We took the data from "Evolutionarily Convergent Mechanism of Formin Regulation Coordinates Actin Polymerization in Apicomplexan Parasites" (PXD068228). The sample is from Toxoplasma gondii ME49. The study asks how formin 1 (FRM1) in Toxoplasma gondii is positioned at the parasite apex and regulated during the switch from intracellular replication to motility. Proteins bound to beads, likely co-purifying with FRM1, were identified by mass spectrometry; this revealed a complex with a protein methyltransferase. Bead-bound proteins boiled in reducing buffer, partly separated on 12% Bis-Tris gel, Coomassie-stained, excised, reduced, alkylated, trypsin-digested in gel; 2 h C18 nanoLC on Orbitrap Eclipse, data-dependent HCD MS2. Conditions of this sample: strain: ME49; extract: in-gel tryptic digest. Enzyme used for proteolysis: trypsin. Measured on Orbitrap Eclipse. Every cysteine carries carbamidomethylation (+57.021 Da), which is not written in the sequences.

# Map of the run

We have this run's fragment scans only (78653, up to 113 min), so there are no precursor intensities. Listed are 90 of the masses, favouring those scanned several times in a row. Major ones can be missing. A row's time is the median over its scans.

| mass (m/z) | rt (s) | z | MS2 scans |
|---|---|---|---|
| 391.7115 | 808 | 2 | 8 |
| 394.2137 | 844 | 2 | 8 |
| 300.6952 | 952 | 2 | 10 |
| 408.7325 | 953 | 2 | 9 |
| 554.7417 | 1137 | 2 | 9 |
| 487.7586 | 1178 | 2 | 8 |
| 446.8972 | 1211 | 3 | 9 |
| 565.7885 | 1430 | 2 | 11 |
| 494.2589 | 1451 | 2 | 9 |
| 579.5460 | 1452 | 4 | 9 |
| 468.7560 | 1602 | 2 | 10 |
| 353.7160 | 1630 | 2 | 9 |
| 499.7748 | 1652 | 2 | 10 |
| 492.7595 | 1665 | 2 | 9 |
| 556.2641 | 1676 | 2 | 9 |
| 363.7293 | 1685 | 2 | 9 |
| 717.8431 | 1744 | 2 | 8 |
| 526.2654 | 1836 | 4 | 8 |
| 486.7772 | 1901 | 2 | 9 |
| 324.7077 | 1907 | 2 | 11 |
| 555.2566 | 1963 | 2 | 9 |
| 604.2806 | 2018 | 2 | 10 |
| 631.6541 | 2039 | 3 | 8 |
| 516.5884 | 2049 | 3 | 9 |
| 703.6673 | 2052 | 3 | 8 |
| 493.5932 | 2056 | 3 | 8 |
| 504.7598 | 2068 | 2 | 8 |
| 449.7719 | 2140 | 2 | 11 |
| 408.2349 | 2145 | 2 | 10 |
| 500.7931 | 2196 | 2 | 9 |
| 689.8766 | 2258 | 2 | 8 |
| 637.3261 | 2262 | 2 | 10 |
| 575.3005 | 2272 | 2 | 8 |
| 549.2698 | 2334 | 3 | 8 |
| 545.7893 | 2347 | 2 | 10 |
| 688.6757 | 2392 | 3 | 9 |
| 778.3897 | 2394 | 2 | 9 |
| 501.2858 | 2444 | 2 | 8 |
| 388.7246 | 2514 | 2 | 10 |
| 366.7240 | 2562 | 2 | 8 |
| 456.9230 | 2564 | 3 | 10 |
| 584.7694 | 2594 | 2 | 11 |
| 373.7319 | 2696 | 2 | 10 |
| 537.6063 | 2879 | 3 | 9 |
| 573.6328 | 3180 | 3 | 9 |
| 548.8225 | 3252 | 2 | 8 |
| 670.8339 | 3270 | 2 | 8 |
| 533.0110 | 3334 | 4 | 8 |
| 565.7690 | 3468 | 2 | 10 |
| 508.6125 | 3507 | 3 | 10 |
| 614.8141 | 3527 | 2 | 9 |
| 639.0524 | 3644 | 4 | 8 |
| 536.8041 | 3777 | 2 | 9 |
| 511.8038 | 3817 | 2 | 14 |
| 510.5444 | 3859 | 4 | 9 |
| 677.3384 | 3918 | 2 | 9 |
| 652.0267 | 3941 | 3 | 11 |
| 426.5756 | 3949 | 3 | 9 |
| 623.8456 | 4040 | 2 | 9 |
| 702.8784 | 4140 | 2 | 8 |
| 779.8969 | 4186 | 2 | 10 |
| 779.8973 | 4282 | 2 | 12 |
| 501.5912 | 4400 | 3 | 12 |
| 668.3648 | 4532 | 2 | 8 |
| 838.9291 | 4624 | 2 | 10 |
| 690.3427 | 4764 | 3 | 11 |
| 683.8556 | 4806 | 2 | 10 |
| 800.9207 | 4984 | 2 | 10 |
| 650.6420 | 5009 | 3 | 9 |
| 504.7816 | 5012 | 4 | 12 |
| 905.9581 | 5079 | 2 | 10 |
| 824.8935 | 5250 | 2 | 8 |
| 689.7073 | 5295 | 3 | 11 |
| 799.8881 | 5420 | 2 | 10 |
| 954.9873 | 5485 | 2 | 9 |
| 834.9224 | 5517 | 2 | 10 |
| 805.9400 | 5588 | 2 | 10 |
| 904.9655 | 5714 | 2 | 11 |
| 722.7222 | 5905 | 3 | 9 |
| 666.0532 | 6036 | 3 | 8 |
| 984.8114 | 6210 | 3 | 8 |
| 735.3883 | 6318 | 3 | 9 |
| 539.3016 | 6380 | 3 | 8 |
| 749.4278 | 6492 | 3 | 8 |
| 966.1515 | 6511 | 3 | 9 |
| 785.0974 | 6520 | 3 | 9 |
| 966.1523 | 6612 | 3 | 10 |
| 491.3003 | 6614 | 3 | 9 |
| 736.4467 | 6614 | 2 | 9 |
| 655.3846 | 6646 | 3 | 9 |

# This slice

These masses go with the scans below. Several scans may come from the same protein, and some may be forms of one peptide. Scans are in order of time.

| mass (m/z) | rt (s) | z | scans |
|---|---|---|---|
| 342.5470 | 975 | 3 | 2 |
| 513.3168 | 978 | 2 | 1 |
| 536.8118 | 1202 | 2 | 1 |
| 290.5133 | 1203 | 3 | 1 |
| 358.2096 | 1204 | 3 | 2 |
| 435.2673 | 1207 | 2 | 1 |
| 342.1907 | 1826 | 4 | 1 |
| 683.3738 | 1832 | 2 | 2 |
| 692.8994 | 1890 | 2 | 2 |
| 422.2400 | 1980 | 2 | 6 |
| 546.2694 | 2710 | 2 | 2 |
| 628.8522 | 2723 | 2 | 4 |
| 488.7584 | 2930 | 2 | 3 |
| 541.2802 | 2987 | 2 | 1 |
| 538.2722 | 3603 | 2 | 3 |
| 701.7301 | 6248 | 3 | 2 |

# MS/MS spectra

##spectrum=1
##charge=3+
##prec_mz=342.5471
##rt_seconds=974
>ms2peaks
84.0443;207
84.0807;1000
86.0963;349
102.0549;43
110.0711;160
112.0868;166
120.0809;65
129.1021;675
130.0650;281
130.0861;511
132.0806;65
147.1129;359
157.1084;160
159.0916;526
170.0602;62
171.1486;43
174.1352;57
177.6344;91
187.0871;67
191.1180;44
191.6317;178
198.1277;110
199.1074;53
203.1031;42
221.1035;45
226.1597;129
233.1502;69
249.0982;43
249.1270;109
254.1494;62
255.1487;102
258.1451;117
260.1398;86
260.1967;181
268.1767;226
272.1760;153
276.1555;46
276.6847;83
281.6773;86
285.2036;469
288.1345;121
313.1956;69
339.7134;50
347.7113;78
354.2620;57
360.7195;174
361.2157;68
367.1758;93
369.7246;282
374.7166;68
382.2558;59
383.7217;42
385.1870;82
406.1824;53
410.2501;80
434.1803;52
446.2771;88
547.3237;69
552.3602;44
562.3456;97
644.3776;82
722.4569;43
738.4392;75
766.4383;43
Top hit: RKPPTWLK (very high, 99%)
From: Ribosomal protein RPS13 (RPS13, A0A125YSG4)
Peak annotations:
84.0807 → imm(K-NH3)
86.0963 → imm(L/I)
112.0868 → imm(R-NH3)
129.1021 → y1-H2O+
130.0861 → y1-NH3+
147.1129 → y1+
159.0916 → imm(W)
191.6317 → b3++
260.1967 → y2+
268.1767 → b2-NH3+
281.6773 → b5-H2O++
285.2036 → b2+
354.2620 → a3+
367.1758 → int. PTW-H2O
374.7166 → b6-H2O++
382.2558 → b3+
383.7217 → b6++
385.1870 → int. PTW
446.2771 → y3+
547.3237 → y4+
562.3456 → b5-H2O+
644.3776 → y5+
738.4392 → a6+
766.4383 → b6+

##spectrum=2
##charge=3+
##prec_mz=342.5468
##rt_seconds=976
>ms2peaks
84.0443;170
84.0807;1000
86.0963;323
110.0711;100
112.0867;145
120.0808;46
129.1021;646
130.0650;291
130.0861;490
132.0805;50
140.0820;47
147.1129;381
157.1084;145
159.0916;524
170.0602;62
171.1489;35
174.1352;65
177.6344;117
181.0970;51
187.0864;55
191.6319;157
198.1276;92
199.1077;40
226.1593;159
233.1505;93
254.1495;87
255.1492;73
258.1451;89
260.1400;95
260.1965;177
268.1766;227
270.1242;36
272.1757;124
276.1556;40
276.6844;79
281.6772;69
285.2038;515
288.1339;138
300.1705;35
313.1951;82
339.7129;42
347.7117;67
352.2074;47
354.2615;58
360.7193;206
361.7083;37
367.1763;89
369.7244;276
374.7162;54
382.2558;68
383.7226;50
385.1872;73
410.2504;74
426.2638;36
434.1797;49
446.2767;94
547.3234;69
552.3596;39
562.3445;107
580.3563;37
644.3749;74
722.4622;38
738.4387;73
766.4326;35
Same precursor as scan 1 and at about the same time. Recurring here: that scan's b3++, b6+, b6++, y1+, y2+, y3+, y4+ and y5+.
Top hit: RKPPTWLK (very high, 99%)
From: Ribosomal protein RPS13 (RPS13, A0A125YSG4)
Peak annotations:
84.0807 → imm(K-NH3)
86.0963 → imm(L/I)
112.0867 → imm(R-NH3)
129.1021 → y1-H2O+
130.0861 → y1-NH3+
147.1129 → y1+
159.0916 → imm(W)
191.6319 → b3++
260.1965 → y2+
268.1766 → b2-NH3+
281.6772 → b5-H2O++
285.2038 → b2+
354.2615 → a3+
367.1763 → int. PTW-H2O
374.7162 → b6-H2O++
382.2558 → b3+
383.7226 → b6++
385.1872 → int. PTW
426.2638 → y7-H2O++
446.2767 → y3+
547.3234 → y4+
552.3596 → a5+
562.3445 → b5-H2O+
580.3563 → b5+
644.3749 → y5+
738.4387 → a6+
766.4326 → b6+

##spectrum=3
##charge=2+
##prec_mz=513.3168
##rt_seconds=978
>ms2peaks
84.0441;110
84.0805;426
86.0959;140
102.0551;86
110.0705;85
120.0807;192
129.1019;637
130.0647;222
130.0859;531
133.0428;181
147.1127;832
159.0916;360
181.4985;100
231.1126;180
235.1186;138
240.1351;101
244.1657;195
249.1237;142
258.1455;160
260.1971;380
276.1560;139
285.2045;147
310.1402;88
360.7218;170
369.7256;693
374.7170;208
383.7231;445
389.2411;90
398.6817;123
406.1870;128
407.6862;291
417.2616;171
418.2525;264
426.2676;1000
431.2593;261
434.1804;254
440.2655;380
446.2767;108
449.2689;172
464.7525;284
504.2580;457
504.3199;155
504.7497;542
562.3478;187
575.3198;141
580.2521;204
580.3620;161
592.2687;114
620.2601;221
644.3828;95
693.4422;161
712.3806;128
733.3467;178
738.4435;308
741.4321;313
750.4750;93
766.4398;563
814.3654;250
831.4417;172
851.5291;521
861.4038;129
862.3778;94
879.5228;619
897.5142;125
Same neutral mass as scan 1, in a different charge state and at about the same time. Shared peaks include that scan's b2+, b6+, b6++, y1+, y2+, y3+ and y5+.
Top hit: RKPPTWLK (very high, 99%)
From: Ribosomal protein RPS13 (RPS13, A0A125YSG4)
Peak annotations:
84.0805 → imm(K-NH3)
86.0959 → imm(L/I)
129.1019 → y1-H2O+
130.0859 → y1-NH3+
147.1127 → y1+
159.0916 → imm(W)
260.1971 → y2+
285.2045 → b2+
374.7170 → b6-H2O++
383.7231 → b6++
431.2593 → b7-H2O++
440.2655 → b7++
446.2767 → y3+
562.3478 → b5-H2O+
580.3620 → b5+
644.3828 → y5+
738.4435 → a6+
741.4321 → y6+
766.4398 → b6+
851.5291 → a7+
879.5228 → b7+

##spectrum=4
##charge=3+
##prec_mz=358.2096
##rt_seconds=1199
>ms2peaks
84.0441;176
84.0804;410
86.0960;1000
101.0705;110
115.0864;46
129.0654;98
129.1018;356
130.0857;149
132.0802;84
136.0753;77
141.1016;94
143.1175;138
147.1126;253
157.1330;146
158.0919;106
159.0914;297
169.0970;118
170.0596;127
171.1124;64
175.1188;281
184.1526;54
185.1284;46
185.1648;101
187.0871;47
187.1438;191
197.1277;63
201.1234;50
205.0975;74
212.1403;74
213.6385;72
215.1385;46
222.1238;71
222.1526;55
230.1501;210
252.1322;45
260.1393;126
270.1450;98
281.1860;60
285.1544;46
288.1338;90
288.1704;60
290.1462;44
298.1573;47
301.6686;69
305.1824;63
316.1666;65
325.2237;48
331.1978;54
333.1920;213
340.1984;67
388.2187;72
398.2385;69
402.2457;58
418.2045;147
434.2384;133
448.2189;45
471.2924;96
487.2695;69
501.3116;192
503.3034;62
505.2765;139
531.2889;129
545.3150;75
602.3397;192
Top hit: TKQLPATWK (very high, 99%)
From: Ribosomal protein RPS13 (RPS13, A0A125YSG4)
Peak annotations:
84.0441 → imm(Q-NH3)
84.0804 → imm(K-NH3)
86.0960 → imm(L/I)
101.0705 → imm(Q)
129.1018 → y1-H2O+
130.0857 → y1-NH3+
147.1126 → y1+
159.0914 → imm(W)
212.1403 → b2-H2O+
230.1501 → b2+
252.1322 → int. PAT-H2O
270.1450 → int. PAT
301.6686 → y5++
316.1666 → y2-NH3+
333.1920 → y2+
340.1984 → b3-H2O+
434.2384 → y3+
471.2924 → b4+
487.2695 → y4-H2O+
505.2765 → y4+

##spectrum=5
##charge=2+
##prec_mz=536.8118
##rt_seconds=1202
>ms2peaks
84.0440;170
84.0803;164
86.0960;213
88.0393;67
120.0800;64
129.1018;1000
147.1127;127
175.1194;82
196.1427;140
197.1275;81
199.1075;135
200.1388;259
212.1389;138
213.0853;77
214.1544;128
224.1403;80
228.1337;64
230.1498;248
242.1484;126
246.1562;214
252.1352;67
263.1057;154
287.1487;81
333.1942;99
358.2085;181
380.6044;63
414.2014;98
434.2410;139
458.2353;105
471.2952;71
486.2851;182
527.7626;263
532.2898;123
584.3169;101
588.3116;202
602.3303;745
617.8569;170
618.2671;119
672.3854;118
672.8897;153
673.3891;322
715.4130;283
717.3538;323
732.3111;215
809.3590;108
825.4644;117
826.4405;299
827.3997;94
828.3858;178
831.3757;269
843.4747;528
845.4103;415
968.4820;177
The same neutral mass as scan 4, in a different charge state and at about the same time. Recurring here: scan 4's b2+, b4+, y1+, y2+ and y3+.
Top hit: TKQLPATWK (very high, 99%)
From: Ribosomal protein RPS13 (RPS13, A0A125YSG4)
Peak annotations:
84.0440 → imm(Q-NH3)
84.0803 → imm(K-NH3)
86.0960 → imm(L/I)
129.1018 → y1-H2O+
147.1127 → y1+
212.1389 → b2-H2O+
230.1498 → b2+
333.1942 → y2+
358.2085 → b3+
434.2410 → y3+
471.2952 → b4+
486.2851 → y8++
584.3169 → y5-H2O+
602.3303 → y5+
715.4130 → y6+
825.4644 → y7-H2O+
826.4405 → y7-NH3+
843.4747 → y7+

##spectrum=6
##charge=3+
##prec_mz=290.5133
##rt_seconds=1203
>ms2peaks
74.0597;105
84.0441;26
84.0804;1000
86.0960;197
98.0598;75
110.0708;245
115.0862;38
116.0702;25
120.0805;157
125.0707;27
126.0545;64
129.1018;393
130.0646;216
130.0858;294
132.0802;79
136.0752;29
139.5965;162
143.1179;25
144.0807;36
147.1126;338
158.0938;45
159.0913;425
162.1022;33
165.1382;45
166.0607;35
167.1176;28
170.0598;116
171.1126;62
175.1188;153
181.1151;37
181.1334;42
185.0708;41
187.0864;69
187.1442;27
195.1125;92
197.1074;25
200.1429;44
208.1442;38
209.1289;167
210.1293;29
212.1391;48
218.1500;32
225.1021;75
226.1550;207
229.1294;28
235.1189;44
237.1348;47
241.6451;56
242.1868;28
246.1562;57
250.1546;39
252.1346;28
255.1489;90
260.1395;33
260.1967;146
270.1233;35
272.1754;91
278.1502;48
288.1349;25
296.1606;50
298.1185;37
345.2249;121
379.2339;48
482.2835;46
Compared with scan 2, this peptide measures about 156.10 Da lighter. The peaks in common include scan 2's y1+ and y2+. Shifted by that mass: scan 2's b3+ to 226.1550 (b2+ here).
Top hit: KPPTWLK (moderate, 75%); or anything else (very low, 25%)
From: Ribosomal protein RPS13 (RPS13, A0A125YSG4), if the peptide is right
Peak annotations:
74.0597 → y1++
84.0804 → imm(K-NH3)
86.0960 → imm(L/I)
129.1018 → y1-H2O+
130.0858 → y1-NH3+
147.1126 → y1+
159.0913 → imm(W)
208.1442 → b2-H2O+
209.1289 → b2-NH3+
226.1550 → b2+
242.1868 → y2-H2O+
260.1967 → y2+
278.1502 → int. PPT-H2O
296.1606 → int. PPT

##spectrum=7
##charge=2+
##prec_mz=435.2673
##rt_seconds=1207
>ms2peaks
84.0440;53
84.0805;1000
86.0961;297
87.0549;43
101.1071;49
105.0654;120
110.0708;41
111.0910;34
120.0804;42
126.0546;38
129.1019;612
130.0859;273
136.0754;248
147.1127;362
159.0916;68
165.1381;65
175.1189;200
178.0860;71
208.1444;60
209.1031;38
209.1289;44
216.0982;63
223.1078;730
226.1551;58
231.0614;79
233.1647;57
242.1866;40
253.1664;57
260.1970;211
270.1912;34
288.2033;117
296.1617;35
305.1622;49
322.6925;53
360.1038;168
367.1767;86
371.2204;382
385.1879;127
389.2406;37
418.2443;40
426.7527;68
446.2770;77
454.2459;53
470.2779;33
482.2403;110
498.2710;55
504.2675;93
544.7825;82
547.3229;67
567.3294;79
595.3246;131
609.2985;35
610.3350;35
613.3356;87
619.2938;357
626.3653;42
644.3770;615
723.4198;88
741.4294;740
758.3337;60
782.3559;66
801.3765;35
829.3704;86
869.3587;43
Compared with scan 2, the neutral mass is about 156.10 Da lighter. The peaks in common include that scan's y1+, y2+, y3+, y4+ and y5+. Shifted by that mass: scan 2's b3+ to 226.1551 (b2+ here), b6+ to 610.3350 (b5+ here).
Top hit: KPPTWLK (very high, 99%)
From: Ribosomal protein RPS13 (RPS13, A0A125YSG4)
Peak annotations:
84.0805 → imm(K-NH3)
86.0961 → imm(L/I)
101.1071 → a1+
129.1019 → y1-H2O+
130.0859 → y1-NH3+
147.1127 → y1+
159.0916 → imm(W)
208.1444 → b2-H2O+
209.1289 → b2-NH3+
226.1551 → b2+
242.1866 → y2-H2O+
260.1970 → y2+
296.1617 → int. PPT
322.6925 → y5++
367.1767 → int. PTW-H2O
371.2204 → y6++
385.1879 → int. PTW
426.7527 → p-NH3++
446.2770 → y3+
482.2403 → int. PPTW
498.2710 → int. PTWL
547.3229 → y4+
595.3246 → int. PPTWL
610.3350 → b5+
626.3653 → y5-H2O+
644.3770 → y5+
723.4198 → b6+
741.4294 → y6+

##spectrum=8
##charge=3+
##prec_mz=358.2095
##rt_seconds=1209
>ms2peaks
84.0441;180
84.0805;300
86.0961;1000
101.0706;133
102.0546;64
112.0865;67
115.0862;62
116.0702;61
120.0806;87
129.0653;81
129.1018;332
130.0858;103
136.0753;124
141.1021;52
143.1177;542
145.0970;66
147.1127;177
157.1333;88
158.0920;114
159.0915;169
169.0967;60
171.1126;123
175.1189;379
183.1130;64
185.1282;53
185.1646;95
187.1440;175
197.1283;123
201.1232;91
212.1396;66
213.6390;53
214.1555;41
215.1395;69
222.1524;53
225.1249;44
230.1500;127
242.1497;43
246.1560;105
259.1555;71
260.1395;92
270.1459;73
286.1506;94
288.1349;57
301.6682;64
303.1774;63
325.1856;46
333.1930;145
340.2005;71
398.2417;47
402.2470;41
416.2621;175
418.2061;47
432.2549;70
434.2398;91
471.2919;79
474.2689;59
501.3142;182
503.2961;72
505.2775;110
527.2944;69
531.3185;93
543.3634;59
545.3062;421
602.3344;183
The same precursor as scan 4 and at about the same time. Shared peaks include scan 4's b2+, b4+, y1+, y2+, y3+, y4+ and y5++.
Top hit: TKQLPATWK (very high, 99%)
From: Ribosomal protein RPS13 (RPS13, A0A125YSG4)
Peak annotations:
84.0441 → imm(Q-NH3)
84.0805 → imm(K-NH3)
86.0961 → imm(L/I)
101.0706 → imm(Q)
129.1018 → y1-H2O+
130.0858 → y1-NH3+
147.1127 → y1+
159.0915 → imm(W)
212.1396 → b2-H2O+
230.1500 → b2+
270.1459 → int. PAT
301.6682 → y5++
333.1930 → y2+
340.2005 → b3-H2O+
434.2398 → y3+
471.2919 → b4+
505.2775 → y4+
602.3344 → y5+

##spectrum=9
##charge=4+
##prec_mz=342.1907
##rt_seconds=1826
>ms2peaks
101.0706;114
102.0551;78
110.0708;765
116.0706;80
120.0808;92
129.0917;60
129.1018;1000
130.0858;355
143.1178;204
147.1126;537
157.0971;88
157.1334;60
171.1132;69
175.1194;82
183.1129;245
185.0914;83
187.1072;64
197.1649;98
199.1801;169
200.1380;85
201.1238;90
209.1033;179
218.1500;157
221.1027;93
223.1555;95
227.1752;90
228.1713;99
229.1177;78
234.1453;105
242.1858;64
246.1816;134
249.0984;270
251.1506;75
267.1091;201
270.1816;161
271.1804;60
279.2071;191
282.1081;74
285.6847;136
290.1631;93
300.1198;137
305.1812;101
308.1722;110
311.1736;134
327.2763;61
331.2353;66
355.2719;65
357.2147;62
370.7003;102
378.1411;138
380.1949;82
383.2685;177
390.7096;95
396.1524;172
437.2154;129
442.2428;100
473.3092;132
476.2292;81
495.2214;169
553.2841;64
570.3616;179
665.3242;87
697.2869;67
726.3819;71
Top hit: IKPSDVEEHIAK (high, 90%)
From: Ribosomal protein RPS13 (RPS13, A0A125YSG4)
Peak annotations:
102.0551 → imm(E)
110.0708 → imm(H)
129.1018 → y1-H2O+
130.0858 → y1-NH3+
147.1126 → y1+
200.1380 → y2-H2O+
201.1238 → y2-NH3+
218.1500 → y2+
242.1858 → b2+
282.1081 → int. PSD-H2O
290.1631 → y5-H2O++
300.1198 → int. PSD
331.2353 → y3+
378.1411 → int. EEH-H2O
380.1949 → int. EHI
396.1524 → int. EEH
495.2214 → int. VEEH
726.3819 → y6+

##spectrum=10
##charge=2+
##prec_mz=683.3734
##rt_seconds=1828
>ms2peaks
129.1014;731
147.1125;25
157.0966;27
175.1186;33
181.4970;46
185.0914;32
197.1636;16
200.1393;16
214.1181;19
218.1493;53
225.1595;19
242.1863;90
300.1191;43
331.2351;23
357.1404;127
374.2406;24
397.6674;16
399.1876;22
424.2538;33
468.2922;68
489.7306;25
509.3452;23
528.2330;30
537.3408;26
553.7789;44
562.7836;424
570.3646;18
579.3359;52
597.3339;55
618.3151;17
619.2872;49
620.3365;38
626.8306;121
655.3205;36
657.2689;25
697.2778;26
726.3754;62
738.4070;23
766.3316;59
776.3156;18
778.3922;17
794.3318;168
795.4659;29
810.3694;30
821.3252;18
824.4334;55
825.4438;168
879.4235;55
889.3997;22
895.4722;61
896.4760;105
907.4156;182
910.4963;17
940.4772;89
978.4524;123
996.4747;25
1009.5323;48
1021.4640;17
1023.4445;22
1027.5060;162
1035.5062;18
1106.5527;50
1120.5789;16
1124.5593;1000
Same neutral mass as scan 9, in a different charge state and at about the same time. Shared peaks include scan 9's b2+, y1+, y2+, y3+ and y6+.
Top hit: IKPSDVEEHIAK (very high, 99%)
From: Ribosomal protein RPS13 (RPS13, A0A125YSG4)
Peak annotations:
129.1014 → y1-H2O+
147.1125 → y1+
157.0966 → int. PS-CO
185.0914 → int. PS
200.1393 → y2-H2O+
218.1493 → y2+
225.1595 → b2-NH3+
242.1863 → b2+
300.1191 → int. PSD
331.2351 → y3+
399.1876 → int. PSDV
468.2922 → y4+
528.2330 → int. PSDVE
553.7789 → y10-H2O++
562.7836 → y10++
597.3339 → y5+
618.3151 → y11-NH3++
626.8306 → y11++
657.2689 → int. PSDVEE
726.3754 → y6+
825.4438 → y7+
940.4772 → y8+
1027.5060 → y9+
1035.5062 → b9+
1106.5527 → y10-H2O+
1124.5593 → y10+

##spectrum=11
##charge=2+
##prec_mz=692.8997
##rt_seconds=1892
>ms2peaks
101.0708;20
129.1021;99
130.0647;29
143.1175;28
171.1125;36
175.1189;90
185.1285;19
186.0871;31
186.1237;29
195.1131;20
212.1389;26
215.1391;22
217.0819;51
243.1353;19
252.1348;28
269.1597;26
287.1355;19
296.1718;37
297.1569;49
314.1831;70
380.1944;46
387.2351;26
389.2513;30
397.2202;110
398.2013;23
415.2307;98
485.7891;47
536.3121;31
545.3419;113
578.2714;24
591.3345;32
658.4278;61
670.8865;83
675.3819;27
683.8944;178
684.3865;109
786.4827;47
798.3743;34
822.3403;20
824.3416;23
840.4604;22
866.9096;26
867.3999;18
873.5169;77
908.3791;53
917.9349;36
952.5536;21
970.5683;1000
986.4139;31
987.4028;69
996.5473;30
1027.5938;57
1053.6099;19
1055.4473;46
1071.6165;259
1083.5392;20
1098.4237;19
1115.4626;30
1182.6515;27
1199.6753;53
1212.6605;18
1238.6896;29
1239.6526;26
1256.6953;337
Top hit: KGQTPSQIGVTLR (very high, 99%)
From: Ribosomal protein RPS13 (RPS13, A0A125YSG4)
Peak annotations:
101.0708 → imm(Q)
143.1175 → int. IG-CO
171.1125 → int. IG
175.1189 → y1+
186.0871 → int. GQ
186.1237 → b2+
215.1391 → int. TL
287.1355 → int. GQT
296.1718 → b3-H2O+
297.1569 → b3-NH3+
314.1831 → b3+
387.2351 → a4+
389.2513 → y3+
397.2202 → b4-H2O+
398.2013 → b4-NH3+
415.2307 → b4+
485.7891 → y9++
536.3121 → y10++
545.3419 → y5+
591.3345 → y11-H2O++
658.4278 → y6+
683.8944 → p-H2O++
684.3865 → p-NH3++
786.4827 → y7+
840.4604 → b8+
873.5169 → y8+
952.5536 → y9-H2O+
970.5683 → y9+
996.5473 → b10+
1053.6099 → y10-H2O+
1071.6165 → y10+
1182.6515 → y11-NH3+
1199.6753 → y11+
1238.6896 → y12-H2O+
1256.6953 → y12+

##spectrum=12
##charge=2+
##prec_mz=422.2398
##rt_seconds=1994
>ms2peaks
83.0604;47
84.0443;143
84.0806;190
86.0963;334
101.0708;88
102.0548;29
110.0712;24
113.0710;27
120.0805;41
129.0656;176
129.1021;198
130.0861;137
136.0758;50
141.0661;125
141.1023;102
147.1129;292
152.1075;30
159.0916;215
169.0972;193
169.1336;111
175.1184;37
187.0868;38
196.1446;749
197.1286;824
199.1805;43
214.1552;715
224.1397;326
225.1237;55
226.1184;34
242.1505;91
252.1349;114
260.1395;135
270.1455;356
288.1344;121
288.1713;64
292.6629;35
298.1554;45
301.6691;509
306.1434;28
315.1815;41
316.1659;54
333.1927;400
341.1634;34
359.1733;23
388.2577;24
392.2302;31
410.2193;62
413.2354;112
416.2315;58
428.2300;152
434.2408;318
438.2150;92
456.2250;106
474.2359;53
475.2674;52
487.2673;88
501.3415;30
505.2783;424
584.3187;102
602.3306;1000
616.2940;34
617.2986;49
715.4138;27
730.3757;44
Against scan 8, this peptide measures about 229.14 Da lighter. Shared peaks include scan 8's y1+, y2+, y3+, y4+, y5+ and y5++. Moved by the same mass: that scan's b4+ to 242.1505 (b2+ here).
Top hit: QLPATWK (very high, 99%)
From: Ribosomal protein RPS13 (RPS13, A0A125YSG4)
Peak annotations:
84.0443 → imm(Q-NH3)
84.0806 → imm(K-NH3)
86.0963 → imm(L/I)
101.0708 → a1+
129.1021 → y1-H2O+
130.0861 → y1-NH3+
141.1023 → int. PA-CO
147.1129 → y1+
159.0916 → imm(W)
169.0972 → int. PA
214.1552 → a2+
224.1397 → b2-H2O+
225.1237 → b2-NH3+
242.1505 → b2+
252.1349 → int. PAT-H2O
260.1395 → int. TW-CO
270.1455 → int. PAT
288.1344 → int. TW
292.6629 → y5-H2O++
301.6691 → y5++
315.1815 → y2-H2O+
316.1659 → y2-NH3+
333.1927 → y2+
341.1634 → int. ATW-H2O
359.1733 → int. ATW
392.2302 → b4-H2O+
413.2354 → p-H2O++
416.2315 → y3-H2O+
434.2408 → y3+
456.2250 → int. PATW
487.2673 → y4-H2O+
505.2783 → y4+
584.3187 → y5-H2O+
602.3306 → y5+
715.4138 → y6+

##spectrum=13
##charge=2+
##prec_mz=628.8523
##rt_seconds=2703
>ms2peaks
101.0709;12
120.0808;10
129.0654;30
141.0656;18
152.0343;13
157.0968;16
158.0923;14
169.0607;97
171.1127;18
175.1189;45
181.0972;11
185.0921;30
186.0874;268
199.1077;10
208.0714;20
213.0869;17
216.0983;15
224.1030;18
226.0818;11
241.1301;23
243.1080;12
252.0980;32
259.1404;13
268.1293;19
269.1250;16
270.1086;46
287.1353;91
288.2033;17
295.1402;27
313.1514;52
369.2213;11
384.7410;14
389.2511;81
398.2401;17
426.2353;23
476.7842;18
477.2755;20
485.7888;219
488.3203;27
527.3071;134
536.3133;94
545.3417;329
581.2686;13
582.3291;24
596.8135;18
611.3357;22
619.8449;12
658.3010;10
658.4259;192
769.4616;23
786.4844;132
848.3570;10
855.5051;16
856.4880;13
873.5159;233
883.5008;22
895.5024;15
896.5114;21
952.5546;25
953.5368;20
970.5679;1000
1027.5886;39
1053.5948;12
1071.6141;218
Compared with scan 11, the neutral mass is about 128.09 Da lighter. Shared peaks include that scan's y5+, y6+, y7+, y8+, y9+, y9++, y10+ and y10++. Moved by the same mass: that scan's b3+ to 186.0874 (b2+ here), b4+ to 287.1353 (b3+ here).
Top hit: GQTPSQIGVTLR (very high, 99%)
From: Ribosomal protein RPS13 (RPS13, A0A125YSG4)
Peak annotations:
101.0709 → imm(Q)
157.0968 → int. GV
158.0923 → a2+
169.0607 → b2-NH3+
171.1127 → int. IG
175.1189 → y1+
181.0972 → int. TP-H2O
185.0921 → int. PS
186.0874 → b2+
199.1077 → int. TP
216.0983 → int. SQ
259.1404 → a3+
269.1250 → b3-H2O+
270.1086 → b3-NH3+
287.1353 → b3+
288.2033 → y2+
295.1402 → int. PSQ-H2O
313.1514 → int. PSQ
384.7410 → y7-H2O++
389.2511 → y3+
398.2401 → int. QIGV
426.2353 → int. PSQI
476.7842 → y9-H2O++
477.2755 → y9-NH3++
485.7888 → y9++
488.3203 → y4+
527.3071 → y10-H2O++
536.3133 → y10++
545.3417 → y5+
581.2686 → b6-H2O+
582.3291 → int. PSQIGV
619.8449 → p-H2O++
658.4259 → y6+
769.4616 → y7-NH3+
786.4844 → y7+
855.5051 → y8-H2O+
856.4880 → y8-NH3+
873.5159 → y8+
952.5546 → y9-H2O+
953.5368 → y9-NH3+
970.5679 → y9+
1071.6141 → y10+

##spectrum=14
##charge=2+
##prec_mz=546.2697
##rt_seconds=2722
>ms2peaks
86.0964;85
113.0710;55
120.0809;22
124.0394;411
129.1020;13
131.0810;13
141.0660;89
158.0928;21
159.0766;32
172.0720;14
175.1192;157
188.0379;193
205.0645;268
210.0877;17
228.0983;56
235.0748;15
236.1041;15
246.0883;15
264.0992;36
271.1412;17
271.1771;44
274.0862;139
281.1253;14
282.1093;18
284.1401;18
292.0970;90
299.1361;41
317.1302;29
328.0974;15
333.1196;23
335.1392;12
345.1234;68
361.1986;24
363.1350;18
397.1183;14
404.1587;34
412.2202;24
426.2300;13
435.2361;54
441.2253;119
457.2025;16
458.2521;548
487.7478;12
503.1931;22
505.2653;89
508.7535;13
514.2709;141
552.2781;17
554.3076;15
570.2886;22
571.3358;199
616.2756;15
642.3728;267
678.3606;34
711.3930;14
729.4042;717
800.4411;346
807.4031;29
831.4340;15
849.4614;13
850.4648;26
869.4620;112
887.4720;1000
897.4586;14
Top hit: GM[+15.9949]SASALPWR (very high, 99%)
From: Ribosomal protein RPS13 (RPS13, A0A125YSG4)
Peak annotations:
86.0964 → imm(L/I)
131.0810 → int. SA-CO
141.0660 → b2-CH4SO+
158.0928 → y1-NH3+
159.0766 → int. SA
175.1192 → y1+
205.0645 → b2+
228.0983 → b3-CH4SO+
235.0748 → int. M[+15.9949]S
264.0992 → a3+
274.0862 → b3-H2O+
284.1401 → int. PW
292.0970 → b3+
299.1361 → b4-CH4SO+
335.1392 → a4+
345.1234 → b4-H2O+
361.1986 → y2+
363.1350 → b4+
435.2361 → y8-H2O++
441.2253 → y3-NH3+
457.2025 → b6-CH4SO+
458.2521 → y3+
503.1931 → b6-H2O+
508.7535 → y9-H2O++
514.2709 → p-CH4SO++
554.3076 → y4-NH3+
570.2886 → b7-CH4SO+
571.3358 → y4+
616.2756 → b7-H2O+
642.3728 → y5+
711.3930 → y6-H2O+
729.4042 → y6+
800.4411 → y7+
869.4620 → y8-H2O+
887.4720 → y8+

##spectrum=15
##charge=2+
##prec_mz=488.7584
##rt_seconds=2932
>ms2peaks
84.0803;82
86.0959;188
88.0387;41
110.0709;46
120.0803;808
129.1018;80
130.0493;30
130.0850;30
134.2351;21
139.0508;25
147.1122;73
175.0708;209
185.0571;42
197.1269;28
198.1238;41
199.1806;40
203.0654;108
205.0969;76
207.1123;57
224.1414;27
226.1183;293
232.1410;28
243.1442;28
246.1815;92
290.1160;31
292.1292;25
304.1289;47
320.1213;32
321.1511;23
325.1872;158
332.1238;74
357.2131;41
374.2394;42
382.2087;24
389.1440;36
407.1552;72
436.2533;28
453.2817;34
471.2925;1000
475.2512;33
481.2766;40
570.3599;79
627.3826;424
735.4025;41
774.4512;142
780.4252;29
Top hit: DSFGVPQVK (very high, 99%)
From: Ribosomal protein RPS13 (RPS13, A0A125YSG4)
Peak annotations:
84.0803 → imm(K-NH3)
88.0387 → a1+
120.0803 → imm(F)
129.1018 → y1-H2O+
130.0850 → y1-NH3+
147.1122 → y1+
175.0708 → a2+
185.0571 → b2-H2O+
197.1269 → int. VP
198.1238 → int. PQ-CO
203.0654 → b2+
205.0969 → int. FG
226.1183 → int. PQ
246.1815 → y2+
292.1292 → int. SFG
325.1872 → int. VPQ
332.1238 → b3-H2O+
357.2131 → y3-NH3+
374.2394 → y3+
382.2087 → int. GVPQ
389.1440 → b4-H2O+
407.1552 → b4+
453.2817 → y4-H2O+
471.2925 → y4+
570.3599 → y5+
627.3826 → y6+
774.4512 → y7+

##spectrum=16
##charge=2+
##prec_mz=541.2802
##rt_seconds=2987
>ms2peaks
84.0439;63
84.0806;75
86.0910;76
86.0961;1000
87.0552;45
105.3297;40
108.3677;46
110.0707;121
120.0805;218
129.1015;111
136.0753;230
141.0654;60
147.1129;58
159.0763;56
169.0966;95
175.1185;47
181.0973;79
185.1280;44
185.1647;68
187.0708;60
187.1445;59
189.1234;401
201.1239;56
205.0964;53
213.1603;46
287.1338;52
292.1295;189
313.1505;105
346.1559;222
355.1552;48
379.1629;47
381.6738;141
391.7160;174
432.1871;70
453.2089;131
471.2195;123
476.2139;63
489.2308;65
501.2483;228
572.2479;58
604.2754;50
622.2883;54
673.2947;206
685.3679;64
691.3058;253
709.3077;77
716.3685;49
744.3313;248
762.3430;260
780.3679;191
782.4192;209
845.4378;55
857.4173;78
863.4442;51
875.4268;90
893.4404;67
Top hit: YQSATASALVA (very high, 99%)
From: Ribosomal protein RPS13 (RPS13, A0A125YSG4)
Peak annotations:
84.0439 → imm(Q-NH3)
86.0961 → imm(L/I)
136.0753 → imm(Y)
141.0654 → int. SA-H2O
159.0763 → int. SA
185.1280 → int. AL
185.1647 → int. LV-CO
189.1234 → y2+
213.1603 → int. LV
287.1338 → int. QSA
292.1295 → b2+
379.1629 → b3+
432.1871 → b4-H2O+
604.2754 → b6-H2O+
622.2883 → b6+
691.3058 → b7-H2O+
709.3077 → b7+
762.3430 → b8-H2O+
780.3679 → b8+
875.4268 → b9-H2O+
893.4404 → b9+

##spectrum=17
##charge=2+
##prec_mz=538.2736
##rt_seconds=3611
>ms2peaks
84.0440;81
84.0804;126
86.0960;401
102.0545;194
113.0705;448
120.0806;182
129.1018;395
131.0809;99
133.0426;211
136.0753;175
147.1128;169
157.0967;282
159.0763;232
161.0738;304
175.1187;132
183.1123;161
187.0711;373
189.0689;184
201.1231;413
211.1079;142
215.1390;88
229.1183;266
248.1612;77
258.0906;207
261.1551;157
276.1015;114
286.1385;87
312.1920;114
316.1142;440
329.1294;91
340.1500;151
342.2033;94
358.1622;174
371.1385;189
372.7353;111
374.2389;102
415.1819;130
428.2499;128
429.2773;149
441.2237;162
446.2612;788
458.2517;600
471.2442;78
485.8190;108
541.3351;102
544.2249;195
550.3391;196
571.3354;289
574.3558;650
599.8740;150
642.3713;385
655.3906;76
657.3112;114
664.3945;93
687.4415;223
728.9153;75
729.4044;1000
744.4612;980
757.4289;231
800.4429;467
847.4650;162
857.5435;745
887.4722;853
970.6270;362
Against scan 14, the neutral mass is about 15.99 Da lighter. The peaks in common include scan 14's y1+, y3+, y4+, y5+, y6+, y7+ and y8+. Shifted by that mass: that scan's b2+ to 189.0689, b3+ to 276.1015.
Top hit: GMSASALPWR (very high, 99%)
From: Ribosomal protein RPS13 (RPS13, A0A125YSG4)
Peak annotations:
86.0960 → imm(L/I)
161.0738 → a2+
175.1187 → y1+
189.0689 → b2+
258.0906 → b3-H2O+
276.1015 → b3+
329.1294 → b4-H2O+
441.2237 → y3-NH3+
458.2517 → y3+
571.3354 → y4+
642.3713 → y5+
729.4044 → y6+
800.4429 → y7+
887.4722 → y8+

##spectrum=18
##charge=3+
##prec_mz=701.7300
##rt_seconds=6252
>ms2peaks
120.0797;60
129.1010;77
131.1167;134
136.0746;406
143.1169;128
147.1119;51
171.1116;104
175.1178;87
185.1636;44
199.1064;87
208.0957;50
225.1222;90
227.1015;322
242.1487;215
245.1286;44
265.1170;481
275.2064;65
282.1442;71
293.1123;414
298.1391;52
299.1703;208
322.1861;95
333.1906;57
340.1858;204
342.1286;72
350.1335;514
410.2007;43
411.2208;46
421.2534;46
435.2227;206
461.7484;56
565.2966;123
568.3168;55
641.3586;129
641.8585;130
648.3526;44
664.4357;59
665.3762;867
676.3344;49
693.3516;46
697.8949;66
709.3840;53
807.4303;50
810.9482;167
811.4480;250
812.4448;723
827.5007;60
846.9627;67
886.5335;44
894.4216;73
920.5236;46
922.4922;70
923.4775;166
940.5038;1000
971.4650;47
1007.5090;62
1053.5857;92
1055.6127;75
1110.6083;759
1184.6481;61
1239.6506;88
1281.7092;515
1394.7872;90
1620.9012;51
Top hit: LQGLAPELPEDLYYLIKK (very high, 99%)
From: Ribosomal protein RPS13 (RPS13, A0A125YSG4)
Peak annotations:
129.1010 → y1-H2O+
136.0746 → imm(Y)
147.1119 → y1+
225.1222 → b2-NH3+
242.1487 → b2+
275.2064 → y2+
282.1442 → b3-NH3+
298.1391 → int. APE
299.1703 → b3+
340.1858 → int. PEL
342.1286 → int. PED
411.2208 → int. LAPE
641.3586 → y10++
641.8585 → y10++ isotope
664.4357 → y5+
697.8949 → y11++
709.3840 → b7+
810.9482 → y13++
811.4480 → y13++ isotope
827.5007 → y6+
1055.6127 → y8+
1184.6481 → y9+
1281.7092 → y10+
1394.7872 → y11+
1620.9012 → y13+
Further peaks fit a co-eluting peptide: YEGIQFPFVFR, 2+, precursor 701.86. Ions: y1+ 175.1178, b2+ 293.1123, y2+ 322.1861, b3+ 350.1335, y3+ 421.2534, y5+ 665.3762, y6+ 812.4448, y7+ 940.5038, y8+ 1053.5857, y9+ 1110.6083, y10+ 1239.6506

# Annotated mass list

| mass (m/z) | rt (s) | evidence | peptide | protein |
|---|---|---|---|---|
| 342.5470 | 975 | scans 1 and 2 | RKPPTWLK | RPS13 |
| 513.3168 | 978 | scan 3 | RKPPTWLK | RPS13 |
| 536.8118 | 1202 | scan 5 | TKQLPATWK | RPS13 |
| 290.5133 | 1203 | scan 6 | KPPTWLK (uncertain) | RPS13, if the peptide is right |
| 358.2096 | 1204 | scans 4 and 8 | TKQLPATWK | RPS13 |
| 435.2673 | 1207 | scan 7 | KPPTWLK | RPS13 |
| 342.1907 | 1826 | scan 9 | IKPSDVEEHIAK | RPS13 |
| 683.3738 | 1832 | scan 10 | IKPSDVEEHIAK | RPS13 |
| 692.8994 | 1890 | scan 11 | KGQTPSQIGVTLR | RPS13 |
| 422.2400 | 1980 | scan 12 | QLPATWK | RPS13 |
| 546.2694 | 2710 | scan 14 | GM[+15.9949]SASALPWR | RPS13 |
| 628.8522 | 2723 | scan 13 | GQTPSQIGVTLR | RPS13 |
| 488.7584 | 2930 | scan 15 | DSFGVPQVK | RPS13 |
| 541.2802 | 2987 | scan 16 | YQSATASALVA | RPS13 |
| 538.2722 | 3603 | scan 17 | GMSASALPWR | RPS13 |
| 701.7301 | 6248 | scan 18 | LQGLAPELPEDLYYLIKK | RPS13 |

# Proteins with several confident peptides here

- Scans 1, 2, 3, 4, 5, 7, 8, 9, 10, 11, 12, 13, 14, 15, 16, 17 and 18: 11 peptides of Ribosomal protein RPS13 (RPS13, A0A125YSG4). These scans cover residues 10-39, 43-64, 77-94 and 132-151 of its 151 residues. Scan 6 may belong here too.